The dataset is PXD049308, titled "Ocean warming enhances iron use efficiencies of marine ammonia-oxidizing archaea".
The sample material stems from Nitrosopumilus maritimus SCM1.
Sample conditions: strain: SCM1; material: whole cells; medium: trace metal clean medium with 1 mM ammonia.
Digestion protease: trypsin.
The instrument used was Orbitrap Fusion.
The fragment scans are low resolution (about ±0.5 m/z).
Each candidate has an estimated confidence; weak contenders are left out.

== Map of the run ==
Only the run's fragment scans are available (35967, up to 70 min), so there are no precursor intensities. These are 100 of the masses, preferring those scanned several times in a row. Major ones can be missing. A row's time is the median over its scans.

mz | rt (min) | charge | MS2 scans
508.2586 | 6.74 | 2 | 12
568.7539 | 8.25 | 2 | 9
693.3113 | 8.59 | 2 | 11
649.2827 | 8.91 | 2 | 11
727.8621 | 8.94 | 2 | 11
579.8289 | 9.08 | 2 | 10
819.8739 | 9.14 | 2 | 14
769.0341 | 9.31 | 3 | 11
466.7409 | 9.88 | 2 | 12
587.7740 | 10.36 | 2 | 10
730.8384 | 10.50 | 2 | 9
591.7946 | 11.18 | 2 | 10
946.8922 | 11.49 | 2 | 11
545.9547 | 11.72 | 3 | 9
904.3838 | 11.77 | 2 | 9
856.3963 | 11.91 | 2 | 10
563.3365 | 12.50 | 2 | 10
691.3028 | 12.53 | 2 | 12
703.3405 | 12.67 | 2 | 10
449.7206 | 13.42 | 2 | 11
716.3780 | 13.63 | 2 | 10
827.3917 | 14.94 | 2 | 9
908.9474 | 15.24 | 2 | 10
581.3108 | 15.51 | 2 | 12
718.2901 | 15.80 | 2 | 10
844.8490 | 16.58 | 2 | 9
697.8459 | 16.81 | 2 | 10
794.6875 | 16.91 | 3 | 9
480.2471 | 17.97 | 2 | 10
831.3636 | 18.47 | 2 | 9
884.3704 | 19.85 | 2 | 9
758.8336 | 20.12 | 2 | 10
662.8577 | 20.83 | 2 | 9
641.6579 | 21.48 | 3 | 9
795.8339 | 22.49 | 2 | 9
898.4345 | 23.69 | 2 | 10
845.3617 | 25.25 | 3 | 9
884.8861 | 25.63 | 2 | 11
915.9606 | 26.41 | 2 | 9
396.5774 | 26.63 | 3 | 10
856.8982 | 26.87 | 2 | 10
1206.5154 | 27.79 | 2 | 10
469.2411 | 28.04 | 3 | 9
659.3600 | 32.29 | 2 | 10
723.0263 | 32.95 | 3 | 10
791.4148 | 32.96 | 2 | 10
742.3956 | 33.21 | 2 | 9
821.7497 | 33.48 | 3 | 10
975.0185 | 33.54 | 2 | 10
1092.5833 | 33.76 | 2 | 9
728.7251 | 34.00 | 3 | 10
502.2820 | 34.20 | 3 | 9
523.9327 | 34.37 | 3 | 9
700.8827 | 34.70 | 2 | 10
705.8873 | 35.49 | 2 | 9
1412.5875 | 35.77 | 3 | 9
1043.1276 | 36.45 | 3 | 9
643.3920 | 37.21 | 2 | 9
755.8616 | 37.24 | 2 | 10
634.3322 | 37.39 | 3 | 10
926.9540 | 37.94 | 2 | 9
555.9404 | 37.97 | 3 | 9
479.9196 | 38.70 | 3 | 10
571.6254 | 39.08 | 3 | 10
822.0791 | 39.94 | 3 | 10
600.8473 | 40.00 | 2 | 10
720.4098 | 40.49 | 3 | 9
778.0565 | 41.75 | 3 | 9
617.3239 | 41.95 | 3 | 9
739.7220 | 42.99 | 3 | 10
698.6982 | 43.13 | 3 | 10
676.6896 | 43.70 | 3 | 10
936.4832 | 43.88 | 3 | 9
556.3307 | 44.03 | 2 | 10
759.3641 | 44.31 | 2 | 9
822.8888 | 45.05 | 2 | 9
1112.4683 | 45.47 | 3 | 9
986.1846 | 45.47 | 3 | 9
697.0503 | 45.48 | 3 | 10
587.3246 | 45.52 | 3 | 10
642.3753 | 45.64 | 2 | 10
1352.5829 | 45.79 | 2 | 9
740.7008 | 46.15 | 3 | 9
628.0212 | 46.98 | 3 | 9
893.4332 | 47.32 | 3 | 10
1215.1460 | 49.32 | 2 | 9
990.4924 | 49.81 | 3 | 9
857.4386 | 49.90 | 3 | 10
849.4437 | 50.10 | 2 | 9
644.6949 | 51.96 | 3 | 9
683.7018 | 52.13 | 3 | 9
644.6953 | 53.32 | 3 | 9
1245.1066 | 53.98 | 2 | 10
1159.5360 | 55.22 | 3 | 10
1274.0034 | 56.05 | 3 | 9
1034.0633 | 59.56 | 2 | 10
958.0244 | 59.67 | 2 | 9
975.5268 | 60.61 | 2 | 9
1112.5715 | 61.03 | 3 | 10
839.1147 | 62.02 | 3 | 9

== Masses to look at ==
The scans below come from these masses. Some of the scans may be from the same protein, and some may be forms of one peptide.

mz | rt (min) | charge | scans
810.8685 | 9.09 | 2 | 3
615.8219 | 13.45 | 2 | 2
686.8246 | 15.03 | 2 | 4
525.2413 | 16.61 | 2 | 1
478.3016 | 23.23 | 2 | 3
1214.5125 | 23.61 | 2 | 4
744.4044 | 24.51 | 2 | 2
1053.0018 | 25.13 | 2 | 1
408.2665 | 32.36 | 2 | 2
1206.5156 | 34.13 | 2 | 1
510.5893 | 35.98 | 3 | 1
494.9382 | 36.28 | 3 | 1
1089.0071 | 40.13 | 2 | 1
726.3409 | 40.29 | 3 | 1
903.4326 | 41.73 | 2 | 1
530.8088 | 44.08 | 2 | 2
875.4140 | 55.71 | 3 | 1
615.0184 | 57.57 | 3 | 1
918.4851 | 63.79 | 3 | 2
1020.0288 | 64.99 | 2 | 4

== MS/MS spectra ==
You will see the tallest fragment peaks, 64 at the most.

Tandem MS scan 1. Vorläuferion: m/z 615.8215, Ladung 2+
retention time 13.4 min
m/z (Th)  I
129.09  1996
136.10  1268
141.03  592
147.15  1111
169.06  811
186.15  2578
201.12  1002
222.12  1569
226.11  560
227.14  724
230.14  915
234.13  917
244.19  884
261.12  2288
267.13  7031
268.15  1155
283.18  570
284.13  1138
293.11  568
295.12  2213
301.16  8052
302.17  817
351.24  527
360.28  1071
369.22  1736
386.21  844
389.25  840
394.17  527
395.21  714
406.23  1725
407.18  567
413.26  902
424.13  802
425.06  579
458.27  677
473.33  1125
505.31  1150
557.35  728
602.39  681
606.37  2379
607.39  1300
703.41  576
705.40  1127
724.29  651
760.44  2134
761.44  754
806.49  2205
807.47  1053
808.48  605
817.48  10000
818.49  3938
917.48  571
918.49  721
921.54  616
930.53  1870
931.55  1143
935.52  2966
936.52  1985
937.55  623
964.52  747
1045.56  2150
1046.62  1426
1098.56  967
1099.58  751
Annotation: 129.09 y_1-H2O, 147.15 y_1, 169.06 b_2-NH3, 186.15 b_2, 244.19 y_2-NH3, 261.12 y_2, 283.18 b_3-H2O, 284.13 b_3-NH3, 301.16 b_3, 360.28 y_3, 386.21 a_4, 473.33 y_4, 602.39 y_5, 703.41 y_6, 760.44 y_7, 761.44 y_7 M+1, 817.48 y_8, 818.49 y_8 M+1, 930.53 y_9, 931.55 y_9 M+1, 1045.56 y_10, 1046.62 y_10 M+1
Putative IDs:
#1 ANDLGGTELVNK - 0.99

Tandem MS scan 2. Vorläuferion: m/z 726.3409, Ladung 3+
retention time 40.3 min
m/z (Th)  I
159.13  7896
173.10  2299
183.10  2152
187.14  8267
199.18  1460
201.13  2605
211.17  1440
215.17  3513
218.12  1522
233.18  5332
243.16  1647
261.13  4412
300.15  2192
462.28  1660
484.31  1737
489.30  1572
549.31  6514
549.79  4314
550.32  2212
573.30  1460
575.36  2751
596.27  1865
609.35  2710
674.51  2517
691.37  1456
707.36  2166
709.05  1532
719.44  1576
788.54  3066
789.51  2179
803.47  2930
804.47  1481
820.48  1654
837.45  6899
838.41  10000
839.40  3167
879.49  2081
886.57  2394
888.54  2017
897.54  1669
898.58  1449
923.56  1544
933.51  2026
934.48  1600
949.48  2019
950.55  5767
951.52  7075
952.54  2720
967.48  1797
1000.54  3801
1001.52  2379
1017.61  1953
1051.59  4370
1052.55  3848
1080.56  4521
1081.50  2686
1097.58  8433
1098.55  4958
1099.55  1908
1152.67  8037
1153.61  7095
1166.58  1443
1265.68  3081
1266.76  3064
Annotation: 211.17 b_2, 549.31 y_9++, 609.35 y_5, 691.37 b_6-H2O, 707.36 y_6-NH3, 820.48 y_7-NH3 or b_7-H2O, 837.45 y_7, 838.41 b_7, 839.40 b_7 M+1, 933.51 b_8-H2O, 950.55 b_16++, 951.52 b_8, 952.54 b_8 M+1, 1000.54 y_8, 1001.52 y_8 M+1, 1080.56 b_9, 1081.50 b_9 M+1, 1097.58 y_9, 1098.55 y_9 M+1
Putative IDs:
#1 LPYGYDELEPYIDTETMK - 0.90

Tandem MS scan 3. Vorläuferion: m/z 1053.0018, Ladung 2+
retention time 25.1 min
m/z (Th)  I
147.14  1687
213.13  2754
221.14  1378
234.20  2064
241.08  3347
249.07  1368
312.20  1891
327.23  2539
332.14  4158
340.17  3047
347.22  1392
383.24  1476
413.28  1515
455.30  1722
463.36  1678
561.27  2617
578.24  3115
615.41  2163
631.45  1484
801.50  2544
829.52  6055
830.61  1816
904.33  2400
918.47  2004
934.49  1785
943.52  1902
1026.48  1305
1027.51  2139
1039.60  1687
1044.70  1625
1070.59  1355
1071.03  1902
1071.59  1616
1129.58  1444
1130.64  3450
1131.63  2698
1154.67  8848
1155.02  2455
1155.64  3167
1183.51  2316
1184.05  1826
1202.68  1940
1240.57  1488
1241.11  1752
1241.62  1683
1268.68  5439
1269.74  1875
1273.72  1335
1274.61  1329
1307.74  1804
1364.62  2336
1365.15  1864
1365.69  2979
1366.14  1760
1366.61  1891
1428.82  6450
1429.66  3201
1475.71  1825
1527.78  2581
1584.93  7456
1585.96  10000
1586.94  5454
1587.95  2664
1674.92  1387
Annotation: 147.14 y_1, 234.20 y_2, 332.14 b_3, 347.22 y_3, 413.28 b_4-H2O, 561.27 b_5-NH3, 578.24 b_5, 631.45 y_6, 829.52 y_8, 830.61 y_8 M+1, 934.49 b_8-NH3, 943.52 y_9, 1039.60 y_10-H2O, 1154.67 y_11, 1268.68 y_12, 1269.74 y_12 M+1, 1428.82 y_13, 1429.66 y_13 M+1, 1527.78 y_14, 1674.92 y_15
Putative IDs:
#1 NGC(+57.02)VFVC(+57.02)NPNNPTGNIISK - 0.99

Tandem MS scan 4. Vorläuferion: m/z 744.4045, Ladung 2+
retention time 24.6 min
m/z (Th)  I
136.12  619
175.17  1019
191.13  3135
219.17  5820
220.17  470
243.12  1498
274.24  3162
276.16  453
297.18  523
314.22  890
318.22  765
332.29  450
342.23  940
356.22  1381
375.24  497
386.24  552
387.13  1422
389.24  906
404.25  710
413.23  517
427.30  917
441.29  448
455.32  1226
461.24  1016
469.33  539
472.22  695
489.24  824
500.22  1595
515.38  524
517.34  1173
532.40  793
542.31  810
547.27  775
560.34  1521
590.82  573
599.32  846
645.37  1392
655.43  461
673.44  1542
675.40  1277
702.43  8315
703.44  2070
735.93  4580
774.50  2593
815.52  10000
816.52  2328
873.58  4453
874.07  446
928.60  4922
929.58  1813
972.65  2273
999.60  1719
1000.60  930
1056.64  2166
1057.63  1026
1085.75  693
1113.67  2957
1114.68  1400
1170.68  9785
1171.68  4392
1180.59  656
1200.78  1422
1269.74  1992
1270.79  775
Annotation: 175.17 y_1, 191.13 a_2, 219.17 b_2, 274.24 y_2, 318.22 b_3, 375.24 b_4, 389.24 y_3, 404.25 a_5, 461.24 a_6, 489.24 b_6, 500.22 y_4-NH3 or y_9++, 517.34 y_4, 532.40 a_7, 542.31 b_7-H2O, 560.34 b_7, 645.37 y_5, 655.43 b_8-H2O, 673.44 b_8, 702.43 y_6, 703.44 y_6 M+1, 815.52 y_7, 816.52 y_7 M+1, 928.60 y_8, 929.58 y_8 M+1, 999.60 y_9, 1000.60 y_9 M+1, 1056.64 y_10, 1057.63 y_10 M+1, 1113.67 y_11, 1114.68 y_11 M+1, 1170.68 y_12, 1171.68 y_12 M+1, 1269.74 y_13, 1270.79 y_13 M+1
Putative IDs:
#1 AFVGGGAIIGQQDVR - 0.99

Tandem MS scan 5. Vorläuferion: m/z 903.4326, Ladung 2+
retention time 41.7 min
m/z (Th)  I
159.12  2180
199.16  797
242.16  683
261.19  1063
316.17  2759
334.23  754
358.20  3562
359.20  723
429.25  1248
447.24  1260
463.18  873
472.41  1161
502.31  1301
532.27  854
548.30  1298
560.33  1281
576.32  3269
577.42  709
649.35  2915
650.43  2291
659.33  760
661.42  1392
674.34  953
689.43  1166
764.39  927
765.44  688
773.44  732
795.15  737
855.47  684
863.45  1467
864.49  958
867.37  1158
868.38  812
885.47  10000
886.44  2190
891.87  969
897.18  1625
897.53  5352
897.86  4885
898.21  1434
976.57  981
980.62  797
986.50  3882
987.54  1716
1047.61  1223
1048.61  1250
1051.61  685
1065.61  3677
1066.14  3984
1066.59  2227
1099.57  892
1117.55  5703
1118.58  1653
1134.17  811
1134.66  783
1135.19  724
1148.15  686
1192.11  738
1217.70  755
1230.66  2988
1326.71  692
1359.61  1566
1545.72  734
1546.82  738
Annotation: 159.12 immonium W, 261.19 y_3 or b_2, 358.20 y_4, 359.20 y_4 M+1, 429.25 b_3-H2O, 447.24 b_3, 502.31 y_6, 548.30 a_4, 576.32 b_4, 577.42 b_4 M+1, 661.42 a_5, 674.34 y_8, 689.43 b_5, 764.39 y_15-H2O++, 773.44 y_15++, 867.37 y_10-H2O, 885.47 y_10, 886.44 y_10 M+1, 986.50 y_11, 987.54 y_11 M+1, 1099.57 y_12-H2O, 1117.55 y_12, 1118.58 y_12 M+1, 1230.66 y_13, 1359.61 y_14
Putative IDs:
#1 LFWEIMTPNGDGSPGGK - 0.99

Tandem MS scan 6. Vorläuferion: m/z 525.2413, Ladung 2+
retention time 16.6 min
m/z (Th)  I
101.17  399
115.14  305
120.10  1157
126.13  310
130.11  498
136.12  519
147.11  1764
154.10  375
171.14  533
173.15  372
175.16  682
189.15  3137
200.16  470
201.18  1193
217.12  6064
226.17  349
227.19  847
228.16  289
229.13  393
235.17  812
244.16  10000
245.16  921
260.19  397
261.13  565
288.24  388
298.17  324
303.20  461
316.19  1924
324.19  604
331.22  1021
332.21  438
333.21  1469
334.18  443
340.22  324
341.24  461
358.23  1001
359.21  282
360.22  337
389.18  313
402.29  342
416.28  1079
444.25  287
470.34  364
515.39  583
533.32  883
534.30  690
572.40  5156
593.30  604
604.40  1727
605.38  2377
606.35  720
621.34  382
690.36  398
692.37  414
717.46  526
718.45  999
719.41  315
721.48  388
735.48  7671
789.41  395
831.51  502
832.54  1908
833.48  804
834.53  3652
Annotation: 130.11 y_1-NH3, 147.11 y_1, 226.17 y_2-H2O, 227.19 y_2-NH3, 244.16 y_2, 316.19 b_3-NH3, 333.21 b_3, 340.22 y_3-H2O, 341.24 y_3-NH3, 358.23 y_3, 359.21 y_3 M+1, 593.30 b_5, 692.37 b_6, 717.46 y_6, 789.41 b_7-NH3
Putative IDs:
#1 FGQMEVNPQ - 0.99

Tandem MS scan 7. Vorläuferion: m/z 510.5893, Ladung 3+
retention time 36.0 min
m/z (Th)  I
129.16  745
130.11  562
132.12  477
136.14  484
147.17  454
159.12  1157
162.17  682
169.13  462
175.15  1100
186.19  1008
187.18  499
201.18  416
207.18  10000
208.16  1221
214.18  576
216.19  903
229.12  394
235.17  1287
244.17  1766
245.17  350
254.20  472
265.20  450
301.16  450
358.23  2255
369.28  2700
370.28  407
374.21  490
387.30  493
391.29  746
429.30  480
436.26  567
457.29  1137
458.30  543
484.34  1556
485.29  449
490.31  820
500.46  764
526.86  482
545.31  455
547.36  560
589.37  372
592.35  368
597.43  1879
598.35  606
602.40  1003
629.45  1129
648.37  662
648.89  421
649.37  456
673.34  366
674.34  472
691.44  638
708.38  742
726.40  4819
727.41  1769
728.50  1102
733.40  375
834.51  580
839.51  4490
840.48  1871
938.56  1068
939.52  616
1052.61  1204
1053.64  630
Annotation: 159.12 immonium W, 175.15 y_1, 207.18 a_2, 235.17 b_2, 369.28 y_3, 370.28 y_3 M+1, 484.34 y_4, 485.29 y_4 M+1, 526.86 y_9++, 592.35 b_5, 597.43 y_5, 598.35 y_5 M+1, 648.37 y_11++, 673.34 b_6-H2O, 674.34 b_6-NH3, 691.44 b_6, 708.38 y_6-H2O, 726.40 y_6, 727.41 y_6 M+1, 839.51 y_7, 840.48 y_7 M+1, 938.56 y_8, 939.52 y_8 M+1, 1052.61 y_9, 1053.64 y_9 M+1
Putative IDs:
#1 SFGWNVIEIDGHR - 0.99

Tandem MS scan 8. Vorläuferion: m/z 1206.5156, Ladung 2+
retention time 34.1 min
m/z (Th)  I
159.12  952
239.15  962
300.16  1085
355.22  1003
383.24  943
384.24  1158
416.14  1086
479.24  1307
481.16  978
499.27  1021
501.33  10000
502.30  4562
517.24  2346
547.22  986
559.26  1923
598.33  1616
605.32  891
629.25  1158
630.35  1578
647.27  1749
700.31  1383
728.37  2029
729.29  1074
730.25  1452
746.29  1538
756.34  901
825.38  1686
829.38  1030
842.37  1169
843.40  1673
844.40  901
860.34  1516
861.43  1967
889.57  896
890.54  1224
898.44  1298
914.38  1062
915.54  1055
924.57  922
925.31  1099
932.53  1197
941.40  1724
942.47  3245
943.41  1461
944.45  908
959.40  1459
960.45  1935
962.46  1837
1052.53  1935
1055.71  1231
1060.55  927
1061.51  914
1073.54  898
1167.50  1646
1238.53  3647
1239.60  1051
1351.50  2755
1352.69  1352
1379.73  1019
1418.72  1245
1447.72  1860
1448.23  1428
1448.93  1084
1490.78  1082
Annotation: 384.24 b_5-H2O, 499.27 b_6-H2O, 517.24 b_6, 598.33 b_7-H2O, 962.46 b_10, 1052.53 y_9, 1055.71 y_19++, 1167.50 y_10, 1238.53 y_11, 1239.60 y_11 M+1, 1351.50 y_12, 1352.69 y_12 M+1
Putative IDs:
#1 SGGTVDVC(+57.02)DAVIADGETEDDQMK - 0.90

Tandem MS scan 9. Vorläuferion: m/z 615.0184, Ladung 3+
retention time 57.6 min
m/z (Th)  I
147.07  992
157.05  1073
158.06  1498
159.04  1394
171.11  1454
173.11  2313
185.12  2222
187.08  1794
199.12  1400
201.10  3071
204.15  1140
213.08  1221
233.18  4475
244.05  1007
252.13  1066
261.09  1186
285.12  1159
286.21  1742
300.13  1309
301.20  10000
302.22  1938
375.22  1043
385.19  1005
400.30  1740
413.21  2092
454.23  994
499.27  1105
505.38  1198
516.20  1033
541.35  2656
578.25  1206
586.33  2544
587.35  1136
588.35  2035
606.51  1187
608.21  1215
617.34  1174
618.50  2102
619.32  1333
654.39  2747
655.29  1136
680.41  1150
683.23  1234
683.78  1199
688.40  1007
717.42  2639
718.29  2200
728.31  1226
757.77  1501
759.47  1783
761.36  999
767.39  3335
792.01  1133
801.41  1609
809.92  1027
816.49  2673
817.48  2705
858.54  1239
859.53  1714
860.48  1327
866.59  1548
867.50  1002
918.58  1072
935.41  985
Annotation: 147.07 y_1, 187.08 y_2-NH3, 201.10 y_4++, 204.15 y_2, 233.18 a_2, 261.09 b_2, 301.20 y_3, 400.30 y_4, 499.27 y_5, 586.33 y_6, 587.35 y_6 M+1, 717.42 y_7, 792.01 y_15++, 801.41 b_7, 816.49 y_8
Putative IDs:
#1 FIPSLDQLIVMSVVPGK - 0.99

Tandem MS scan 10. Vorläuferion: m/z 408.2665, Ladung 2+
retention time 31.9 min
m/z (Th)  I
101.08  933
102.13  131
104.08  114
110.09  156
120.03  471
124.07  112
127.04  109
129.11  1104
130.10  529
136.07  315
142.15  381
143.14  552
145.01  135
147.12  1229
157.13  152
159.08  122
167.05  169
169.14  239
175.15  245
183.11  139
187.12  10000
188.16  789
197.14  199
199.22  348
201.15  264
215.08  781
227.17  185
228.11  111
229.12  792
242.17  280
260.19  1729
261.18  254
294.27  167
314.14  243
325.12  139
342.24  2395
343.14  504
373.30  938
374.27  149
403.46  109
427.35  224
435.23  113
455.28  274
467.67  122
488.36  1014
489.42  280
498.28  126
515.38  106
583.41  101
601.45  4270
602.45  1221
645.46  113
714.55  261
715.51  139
Annotation: 129.11 y_1-H2O, 147.12 y_1, 187.12 a_2, 215.08 b_2, 242.17 y_2-H2O, 260.19 y_2, 373.30 y_3, 374.27 y_3 M+1, 488.36 y_4, 489.42 y_4 M+1, 601.45 y_5, 602.45 y_5 M+1, 714.55 y_6, 715.51 y_6 M+1
Putative IDs:
#1 TIIDILK - 0.45
#2 TLLDILK - 0.45
Mass alone cannot separate the I and L versions.

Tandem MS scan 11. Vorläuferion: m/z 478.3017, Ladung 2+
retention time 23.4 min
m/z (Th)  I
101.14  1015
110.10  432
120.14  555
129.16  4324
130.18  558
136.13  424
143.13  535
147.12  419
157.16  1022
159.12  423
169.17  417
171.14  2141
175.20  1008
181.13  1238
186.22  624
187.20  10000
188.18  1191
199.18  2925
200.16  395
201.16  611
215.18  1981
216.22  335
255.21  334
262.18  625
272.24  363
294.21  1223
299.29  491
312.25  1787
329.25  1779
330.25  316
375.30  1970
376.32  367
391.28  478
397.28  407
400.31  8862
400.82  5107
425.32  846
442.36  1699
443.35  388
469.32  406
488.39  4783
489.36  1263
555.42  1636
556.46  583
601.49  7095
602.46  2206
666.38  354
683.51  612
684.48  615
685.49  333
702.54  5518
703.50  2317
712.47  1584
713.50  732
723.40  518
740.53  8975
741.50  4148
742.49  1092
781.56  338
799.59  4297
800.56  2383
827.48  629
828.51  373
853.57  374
Annotation: 129.16 a_2, 157.16 b_2, 175.20 y_1, 262.18 y_2, 375.30 y_3, 376.32 y_3 M+1, 400.31 y_7++, 469.32 precursor-H2O++, 488.39 y_4, 489.36 y_4 M+1, 601.49 y_5, 602.46 y_5 M+1, 684.48 y_6-H2O, 702.54 y_6, 703.50 y_6 M+1, 799.59 y_7, 800.56 y_7 M+1
Putative IDs:
#1 GVPTIIISR - 0.99

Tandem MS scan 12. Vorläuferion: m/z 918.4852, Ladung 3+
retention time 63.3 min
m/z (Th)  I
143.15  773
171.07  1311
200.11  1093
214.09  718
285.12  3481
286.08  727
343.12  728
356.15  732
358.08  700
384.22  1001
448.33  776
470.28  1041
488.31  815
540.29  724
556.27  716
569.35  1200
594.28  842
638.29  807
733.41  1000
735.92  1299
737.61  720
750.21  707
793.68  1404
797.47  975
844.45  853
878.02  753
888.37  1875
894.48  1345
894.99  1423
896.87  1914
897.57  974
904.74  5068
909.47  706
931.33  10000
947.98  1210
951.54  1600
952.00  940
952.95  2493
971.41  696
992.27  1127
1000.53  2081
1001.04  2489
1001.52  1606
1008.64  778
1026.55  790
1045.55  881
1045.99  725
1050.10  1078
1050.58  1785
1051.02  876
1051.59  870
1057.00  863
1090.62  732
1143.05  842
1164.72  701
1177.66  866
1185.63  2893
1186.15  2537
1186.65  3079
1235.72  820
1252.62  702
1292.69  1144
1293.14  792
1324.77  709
Annotation: 143.15 a_2, 171.07 b_2, 285.12 b_3, 343.12 y_3-H2O, 356.15 a_4, 384.22 b_4, 448.33 y_4, 556.27 b_6, 569.35 y_10++, 638.29 b_7-NH3, 733.41 y_7, 894.48 y_16++, 1000.53 y_18++, 1008.64 y_9, 1050.10 y_19++, 1090.62 y_20-H2O++, 1164.72 b_12-NH3, 1185.63 y_22++
Putative IDs:
#1 AVNVGDVVVITNGYTNEFKGEVSLTK - 0.90

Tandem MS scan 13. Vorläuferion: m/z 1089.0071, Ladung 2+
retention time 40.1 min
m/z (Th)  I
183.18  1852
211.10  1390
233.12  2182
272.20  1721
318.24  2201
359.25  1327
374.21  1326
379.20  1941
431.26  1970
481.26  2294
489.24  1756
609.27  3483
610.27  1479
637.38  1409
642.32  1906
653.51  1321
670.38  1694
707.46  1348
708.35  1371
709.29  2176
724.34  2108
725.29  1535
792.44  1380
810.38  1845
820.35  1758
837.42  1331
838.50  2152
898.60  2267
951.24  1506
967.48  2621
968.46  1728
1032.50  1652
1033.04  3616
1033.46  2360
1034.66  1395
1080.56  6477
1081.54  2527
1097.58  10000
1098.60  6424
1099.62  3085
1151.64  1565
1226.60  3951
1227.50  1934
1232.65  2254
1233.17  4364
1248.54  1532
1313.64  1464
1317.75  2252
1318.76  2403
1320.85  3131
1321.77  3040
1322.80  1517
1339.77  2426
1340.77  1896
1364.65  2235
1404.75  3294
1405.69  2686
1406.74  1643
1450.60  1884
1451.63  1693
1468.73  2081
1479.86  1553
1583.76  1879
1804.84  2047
The same neutral mass as scan 2, at another charge and at about the same time. Shared peaks include scan 2's b_2, b_7, y_5, y_7 and y_9.
Annotation: 183.18 a_2, 211.10 b_2, 374.21 b_3, 379.20 y_3, 431.26 b_4, 609.27 y_5, 610.27 y_5 M+1, 670.38 y_11++, 709.29 b_6, 724.34 y_6, 792.44 y_13++, 810.38 a_7, 820.35 b_7-H2O, 837.42 y_7, 838.50 b_7, 1032.50 y_17++, 1097.58 y_9, 1098.60 y_9 M+1, 1226.60 y_10, 1227.50 y_10 M+1, 1339.77 y_11, 1340.77 y_11 M+1, 1468.73 y_12, 1583.76 y_13
Putative IDs:
#1 LPYGYDELEPYIDTETMK - 0.99

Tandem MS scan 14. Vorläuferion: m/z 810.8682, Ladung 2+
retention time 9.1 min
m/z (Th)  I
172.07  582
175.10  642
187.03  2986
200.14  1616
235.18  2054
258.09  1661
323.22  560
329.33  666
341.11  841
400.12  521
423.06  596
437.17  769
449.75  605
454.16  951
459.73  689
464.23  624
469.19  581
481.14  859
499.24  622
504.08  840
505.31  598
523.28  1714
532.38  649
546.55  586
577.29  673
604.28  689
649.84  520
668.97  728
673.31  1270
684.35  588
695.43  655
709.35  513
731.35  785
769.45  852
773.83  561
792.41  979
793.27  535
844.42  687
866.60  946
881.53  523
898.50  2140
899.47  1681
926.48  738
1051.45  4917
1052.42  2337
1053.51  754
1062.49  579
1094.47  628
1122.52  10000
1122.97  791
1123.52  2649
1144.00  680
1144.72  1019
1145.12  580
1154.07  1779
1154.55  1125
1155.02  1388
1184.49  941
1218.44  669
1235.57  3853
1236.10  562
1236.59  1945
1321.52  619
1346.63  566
Annotation: 187.03 y_2-NH3, 323.22 y_3-H2O, 341.11 y_3, 437.17 b_4, 695.43 y_6, 792.41 y_7-NH3, 793.27 y_7-NH3 M+1, 926.48 b_8, 1094.47 b_10, 1184.49 y_10, 1321.52 y_11
Putative IDs:
#1 AVEHMEDNPAWHGK - 0.90

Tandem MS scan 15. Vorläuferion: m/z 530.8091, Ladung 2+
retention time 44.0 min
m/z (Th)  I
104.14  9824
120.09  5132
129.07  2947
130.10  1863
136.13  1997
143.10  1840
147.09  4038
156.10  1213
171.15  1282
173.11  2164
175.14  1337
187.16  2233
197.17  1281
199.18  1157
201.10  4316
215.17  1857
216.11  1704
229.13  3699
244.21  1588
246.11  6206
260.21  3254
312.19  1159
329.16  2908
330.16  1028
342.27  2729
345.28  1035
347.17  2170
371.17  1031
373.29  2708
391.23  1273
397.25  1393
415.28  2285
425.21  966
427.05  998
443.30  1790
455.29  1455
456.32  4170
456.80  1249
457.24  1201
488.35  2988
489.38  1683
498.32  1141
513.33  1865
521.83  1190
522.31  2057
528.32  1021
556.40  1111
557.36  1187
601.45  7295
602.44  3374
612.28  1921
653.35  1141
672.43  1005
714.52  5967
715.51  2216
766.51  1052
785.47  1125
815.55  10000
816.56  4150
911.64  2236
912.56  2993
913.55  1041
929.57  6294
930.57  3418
Annotation: 147.09 y_1, 229.13 b_2-NH3, 246.11 b_2, 260.21 y_2, 329.16 b_3-H2O, 347.17 b_3, 373.29 y_3, 443.30 b_4-NH3, 488.35 y_4, 521.83 precursor-H2O++, 556.40 b_5-NH3, 601.45 y_5, 602.44 y_5 M+1, 714.52 y_6, 715.51 y_6 M+1, 815.55 y_7, 816.56 y_7 M+1, 912.56 y_8-NH3, 913.55 y_8-NH3 M+1, 929.57 y_8, 930.57 y_8 M+1
Putative IDs:
#1 MNTLLDILK - 0.99

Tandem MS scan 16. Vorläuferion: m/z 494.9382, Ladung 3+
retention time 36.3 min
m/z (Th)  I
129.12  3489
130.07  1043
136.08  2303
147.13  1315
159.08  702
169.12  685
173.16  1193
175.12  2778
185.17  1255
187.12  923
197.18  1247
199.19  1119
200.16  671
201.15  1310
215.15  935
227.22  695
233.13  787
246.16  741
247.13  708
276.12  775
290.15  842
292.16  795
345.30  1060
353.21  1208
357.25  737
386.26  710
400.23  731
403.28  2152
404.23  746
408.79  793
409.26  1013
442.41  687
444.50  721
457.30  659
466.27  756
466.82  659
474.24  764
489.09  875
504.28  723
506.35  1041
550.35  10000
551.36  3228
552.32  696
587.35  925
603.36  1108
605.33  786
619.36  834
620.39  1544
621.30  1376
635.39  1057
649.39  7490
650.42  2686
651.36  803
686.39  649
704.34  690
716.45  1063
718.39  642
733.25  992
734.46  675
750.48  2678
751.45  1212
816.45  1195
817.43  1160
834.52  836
Annotation: 136.08 immonium Y, 175.12 y_1, 290.15 y_2, 292.16 b_2, 386.26 y_3-NH3, 403.28 y_3, 404.23 y_3 M+1, 408.79 b_7-H2O++, 506.35 b_4, 550.35 y_4, 551.36 y_4 M+1, 603.36 b_5-NH3, 620.39 b_5, 649.39 y_5, 650.42 y_5 M+1, 750.48 y_6, 751.45 y_6 M+1, 816.45 b_7-H2O, 834.52 b_7
Putative IDs:
#1 YKVDNLTVFLDR - 0.99

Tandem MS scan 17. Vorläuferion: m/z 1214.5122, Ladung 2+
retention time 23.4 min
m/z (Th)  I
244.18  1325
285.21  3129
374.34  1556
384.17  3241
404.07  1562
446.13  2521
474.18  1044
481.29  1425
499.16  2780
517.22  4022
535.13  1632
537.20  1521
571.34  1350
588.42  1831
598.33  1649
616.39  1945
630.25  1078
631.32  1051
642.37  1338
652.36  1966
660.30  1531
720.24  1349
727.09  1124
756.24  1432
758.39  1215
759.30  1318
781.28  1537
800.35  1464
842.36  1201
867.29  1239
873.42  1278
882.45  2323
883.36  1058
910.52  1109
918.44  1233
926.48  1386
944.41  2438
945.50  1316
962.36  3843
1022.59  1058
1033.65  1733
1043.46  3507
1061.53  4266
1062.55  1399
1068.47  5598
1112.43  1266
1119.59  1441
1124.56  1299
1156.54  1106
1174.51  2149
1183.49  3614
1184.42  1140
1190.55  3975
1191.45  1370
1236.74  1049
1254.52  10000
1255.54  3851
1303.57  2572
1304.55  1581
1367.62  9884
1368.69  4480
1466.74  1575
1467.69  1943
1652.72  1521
Relative to scan 8, the neutral mass is about 15.99 Da heavier. Shared peaks include that scan's b_6 and b_10. Shifted by that mass: scan 8's y_9 to 1068.47, y_10 to 1183.49, y_11 to 1254.52, y_12 to 1367.62.
Annotation: 285.21 b_4-H2O, 374.34 a_5, 384.17 b_5-H2O, 517.22 b_6, 537.20 y_4, 588.42 a_7, 598.33 b_7-H2O, 616.39 b_7, 652.36 y_5, 758.39 b_8-H2O, 781.28 y_6, 873.42 b_9-H2O, 882.45 y_7, 883.36 y_7 M+1, 944.41 b_10-H2O, 945.50 b_10-H2O M+1, 962.36 b_10, 1043.46 b_11-H2O, 1061.53 b_11, 1062.55 b_11 M+1, 1068.47 y_9, 1156.54 b_12-H2O, 1174.51 b_12, 1183.49 y_10, 1184.42 y_10 M+1, 1254.52 y_11, 1255.54 y_11 M+1, 1367.62 y_12, 1368.69 y_12 M+1, 1466.74 y_13, 1652.72 y_15
Putative IDs:
#1 SGGTVDVC(+57.02)DAVIADGETEDDQM(+15.99)K - 0.99

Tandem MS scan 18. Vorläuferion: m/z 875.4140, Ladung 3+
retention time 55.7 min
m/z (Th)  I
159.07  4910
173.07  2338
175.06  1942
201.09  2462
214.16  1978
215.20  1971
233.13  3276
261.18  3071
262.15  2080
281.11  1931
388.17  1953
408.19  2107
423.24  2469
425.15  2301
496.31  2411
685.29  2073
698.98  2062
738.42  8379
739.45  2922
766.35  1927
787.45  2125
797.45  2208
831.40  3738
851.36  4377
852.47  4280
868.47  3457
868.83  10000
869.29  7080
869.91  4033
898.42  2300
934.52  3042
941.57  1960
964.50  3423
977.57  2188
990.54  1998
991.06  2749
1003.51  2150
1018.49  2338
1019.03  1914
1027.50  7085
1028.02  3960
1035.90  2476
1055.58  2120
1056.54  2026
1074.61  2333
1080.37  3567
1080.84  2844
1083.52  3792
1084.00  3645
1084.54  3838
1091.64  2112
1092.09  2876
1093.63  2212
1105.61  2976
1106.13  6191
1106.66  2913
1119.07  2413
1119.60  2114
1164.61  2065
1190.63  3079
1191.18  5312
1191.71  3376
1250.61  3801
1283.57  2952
Annotation: 173.07 b_2, 261.18 y_2, 388.17 b_4, 408.19 y_3, 738.42 y_6, 739.45 y_6 M+1, 766.35 b_17++, 797.45 b_9, 851.36 y_7, 964.50 y_8, 990.54 b_12-H2O, 1074.61 y_21-H2O++, 1083.52 y_21++, 1093.63 y_9, 1119.07 y_22++, 1164.61 y_10
Putative IDs:
#1 ATNTAGSGHPGGSFSMAEILGC(+57.02)LFNK - 0.90

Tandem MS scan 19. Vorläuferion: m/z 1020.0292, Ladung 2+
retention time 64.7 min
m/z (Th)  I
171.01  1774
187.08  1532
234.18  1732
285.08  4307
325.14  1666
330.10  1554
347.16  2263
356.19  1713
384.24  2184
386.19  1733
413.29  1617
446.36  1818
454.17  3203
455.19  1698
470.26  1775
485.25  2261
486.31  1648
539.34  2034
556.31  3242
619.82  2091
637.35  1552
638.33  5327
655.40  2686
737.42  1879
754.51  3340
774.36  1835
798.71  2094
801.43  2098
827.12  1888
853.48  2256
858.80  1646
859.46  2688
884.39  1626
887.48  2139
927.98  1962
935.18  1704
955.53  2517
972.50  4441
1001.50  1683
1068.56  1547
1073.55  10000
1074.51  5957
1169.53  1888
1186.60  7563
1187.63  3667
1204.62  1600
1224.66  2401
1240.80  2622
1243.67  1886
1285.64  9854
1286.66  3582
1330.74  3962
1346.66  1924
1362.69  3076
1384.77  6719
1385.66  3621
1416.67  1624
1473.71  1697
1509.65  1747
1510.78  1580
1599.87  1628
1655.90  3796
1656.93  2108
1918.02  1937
Against scan 12, the neutral mass is about 714.39 Da lighter. The peaks in common include scan 12's b_2, b_3, b_4 and b_6.
Annotation: 171.01 b_2, 285.08 b_3, 356.19 a_4, 384.24 b_4, 413.29 a_5, 539.34 b_6-NH3, 556.31 b_6, 637.35 b_7-H2O, 638.33 y_5, 655.40 b_7, 737.42 b_8-NH3, 754.51 b_8, 801.43 y_6, 853.48 b_9, 935.18 y_17++, 955.53 y_8-NH3, 972.50 y_8, 1073.55 y_9, 1074.51 y_9 M+1, 1169.53 y_10-NH3, 1186.60 y_10, 1187.63 y_10 M+1, 1285.64 y_11, 1286.66 y_11 M+1, 1384.77 y_12, 1385.66 y_12 M+1, 1599.87 b_16-NH3, 1655.90 y_15, 1656.93 y_15 M+1
Putative IDs:
#1 AVNVGDVVVITNGYTNEFK - 0.99

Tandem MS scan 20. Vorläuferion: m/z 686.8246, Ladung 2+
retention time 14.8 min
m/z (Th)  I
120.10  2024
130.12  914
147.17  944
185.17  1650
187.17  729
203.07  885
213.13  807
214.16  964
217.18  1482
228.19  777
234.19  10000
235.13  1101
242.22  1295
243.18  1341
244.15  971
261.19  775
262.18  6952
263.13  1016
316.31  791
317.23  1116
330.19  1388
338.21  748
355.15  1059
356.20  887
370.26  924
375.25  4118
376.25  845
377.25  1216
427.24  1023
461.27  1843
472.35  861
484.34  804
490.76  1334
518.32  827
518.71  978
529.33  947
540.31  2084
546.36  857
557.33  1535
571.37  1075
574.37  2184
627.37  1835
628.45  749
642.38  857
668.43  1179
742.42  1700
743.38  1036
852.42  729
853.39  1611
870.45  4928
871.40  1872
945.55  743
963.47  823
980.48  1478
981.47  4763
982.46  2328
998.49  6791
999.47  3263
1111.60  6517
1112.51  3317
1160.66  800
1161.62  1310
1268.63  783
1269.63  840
Annotation: 120.10 immonium F, 130.12 y_1-NH3, 147.17 y_1, 234.19 a_2, 262.18 b_2, 375.25 b_3, 376.25 b_3 M+1, 377.25 y_3, 540.31 y_4, 627.37 y_5, 628.45 y_5 M+1, 742.42 y_6, 743.38 y_6 M+1, 852.42 y_7-H2O, 853.39 y_7-NH3, 870.45 y_7, 871.40 y_7 M+1, 980.48 y_8-H2O, 981.47 y_8-NH3, 982.46 y_8-NH3 M+1, 998.49 y_8, 999.47 y_8 M+1, 1111.60 y_9, 1112.51 y_9 M+1
Putative IDs:
#1 NFIQQDSYTEK - 0.99

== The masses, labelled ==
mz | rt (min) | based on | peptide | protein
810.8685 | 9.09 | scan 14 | AVEHMEDNPAWHGK | Ribulose-phosphate 3-epimerase (A9A411)
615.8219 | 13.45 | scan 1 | ANDLGGTELVNK | Ribulose-phosphate 3-epimerase (A9A411)
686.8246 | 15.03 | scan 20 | NFIQQDSYTEK | Ribulose-phosphate 3-epimerase (A9A411)
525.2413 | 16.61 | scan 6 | FGQMEVNPQ | Nucleic acid binding OB-fold tRNA/helicase-type (A9A1Y8)
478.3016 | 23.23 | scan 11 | GVPTIIISR | Ribulose-phosphate 3-epimerase (A9A411)
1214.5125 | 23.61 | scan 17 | SGGTVDVC(+57.02)DAVIADGETEDDQM(+15.99)K | Nucleic acid binding OB-fold tRNA/helicase-type (A9A1Y8)
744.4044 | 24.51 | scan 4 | AFVGGGAIIGQQDVR | Ribulose-phosphate 3-epimerase (A9A411)
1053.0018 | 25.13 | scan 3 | NGC(+57.02)VFVC(+57.02)NPNNPTGNIISK | threonine-phosphate decarboxylase (A9A603)
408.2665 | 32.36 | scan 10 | TIIDILK (I or L uncertain) | threonine-phosphate decarboxylase (A9A603)
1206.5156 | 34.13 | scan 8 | SGGTVDVC(+57.02)DAVIADGETEDDQMK | Nucleic acid binding OB-fold tRNA/helicase-type (A9A1Y8)
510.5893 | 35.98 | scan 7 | SFGWNVIEIDGHR | Ribulose-phosphate 3-epimerase (A9A411)
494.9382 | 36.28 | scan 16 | YKVDNLTVFLDR | Ribulose-phosphate 3-epimerase (A9A411)
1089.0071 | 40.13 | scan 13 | LPYGYDELEPYIDTETMK | Superoxide dismutase (A9A4D6)
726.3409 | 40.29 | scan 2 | LPYGYDELEPYIDTETMK | Superoxide dismutase (A9A4D6)
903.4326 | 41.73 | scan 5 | LFWEIMTPNGDGSPGGK | Superoxide dismutase (A9A4D6)
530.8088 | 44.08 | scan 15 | MNTLLDILK | a variant or close relative of threonine-phosphate decarboxylase (A9A603)
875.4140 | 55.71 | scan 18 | ATNTAGSGHPGGSFSMAEILGC(+57.02)LFNK | Ribulose-phosphate 3-epimerase (A9A411)
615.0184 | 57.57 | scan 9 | FIPSLDQLIVMSVVPGK | Ribulose-phosphate 3-epimerase (A9A411)
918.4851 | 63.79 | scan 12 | AVNVGDVVVITNGYTNEFKGEVSLTK | Nucleic acid binding OB-fold tRNA/helicase-type (A9A1Y8)
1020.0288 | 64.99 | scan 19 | AVNVGDVVVITNGYTNEFK | Nucleic acid binding OB-fold tRNA/helicase-type (A9A1Y8)

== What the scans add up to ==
- Scans 1, 4, 7, 9, 11, 14, 16, 18 and 20: 9 peptides of Ribulose-phosphate 3-epimerase (Nmar_0299, A9A411). These scans cover residues 22-47, 165-187, 218-230, 246-254, 260-273, 418-434, 484-498 and 520-531 of its 555 residues.
- Scans 2, 5 and 13: 2 peptides of Superoxide dismutase (Nmar_0729, A9A4D6). These scans cover residues 9-26 and 86-102 of its 207 residues.
- Scans 3, 10 and 15: 3 peptides of threonine-phosphate decarboxylase (Nmar_1585, A9A603) or of its close relatives.
- Scans 6, 8, 12, 17 and 19: 4 peptides of Nucleic acid binding OB-fold tRNA/helicase-type (Nmar_0505, A9A1Y8). These scans cover residues 36-58, 68-93 and 96-104 of its 104 residues.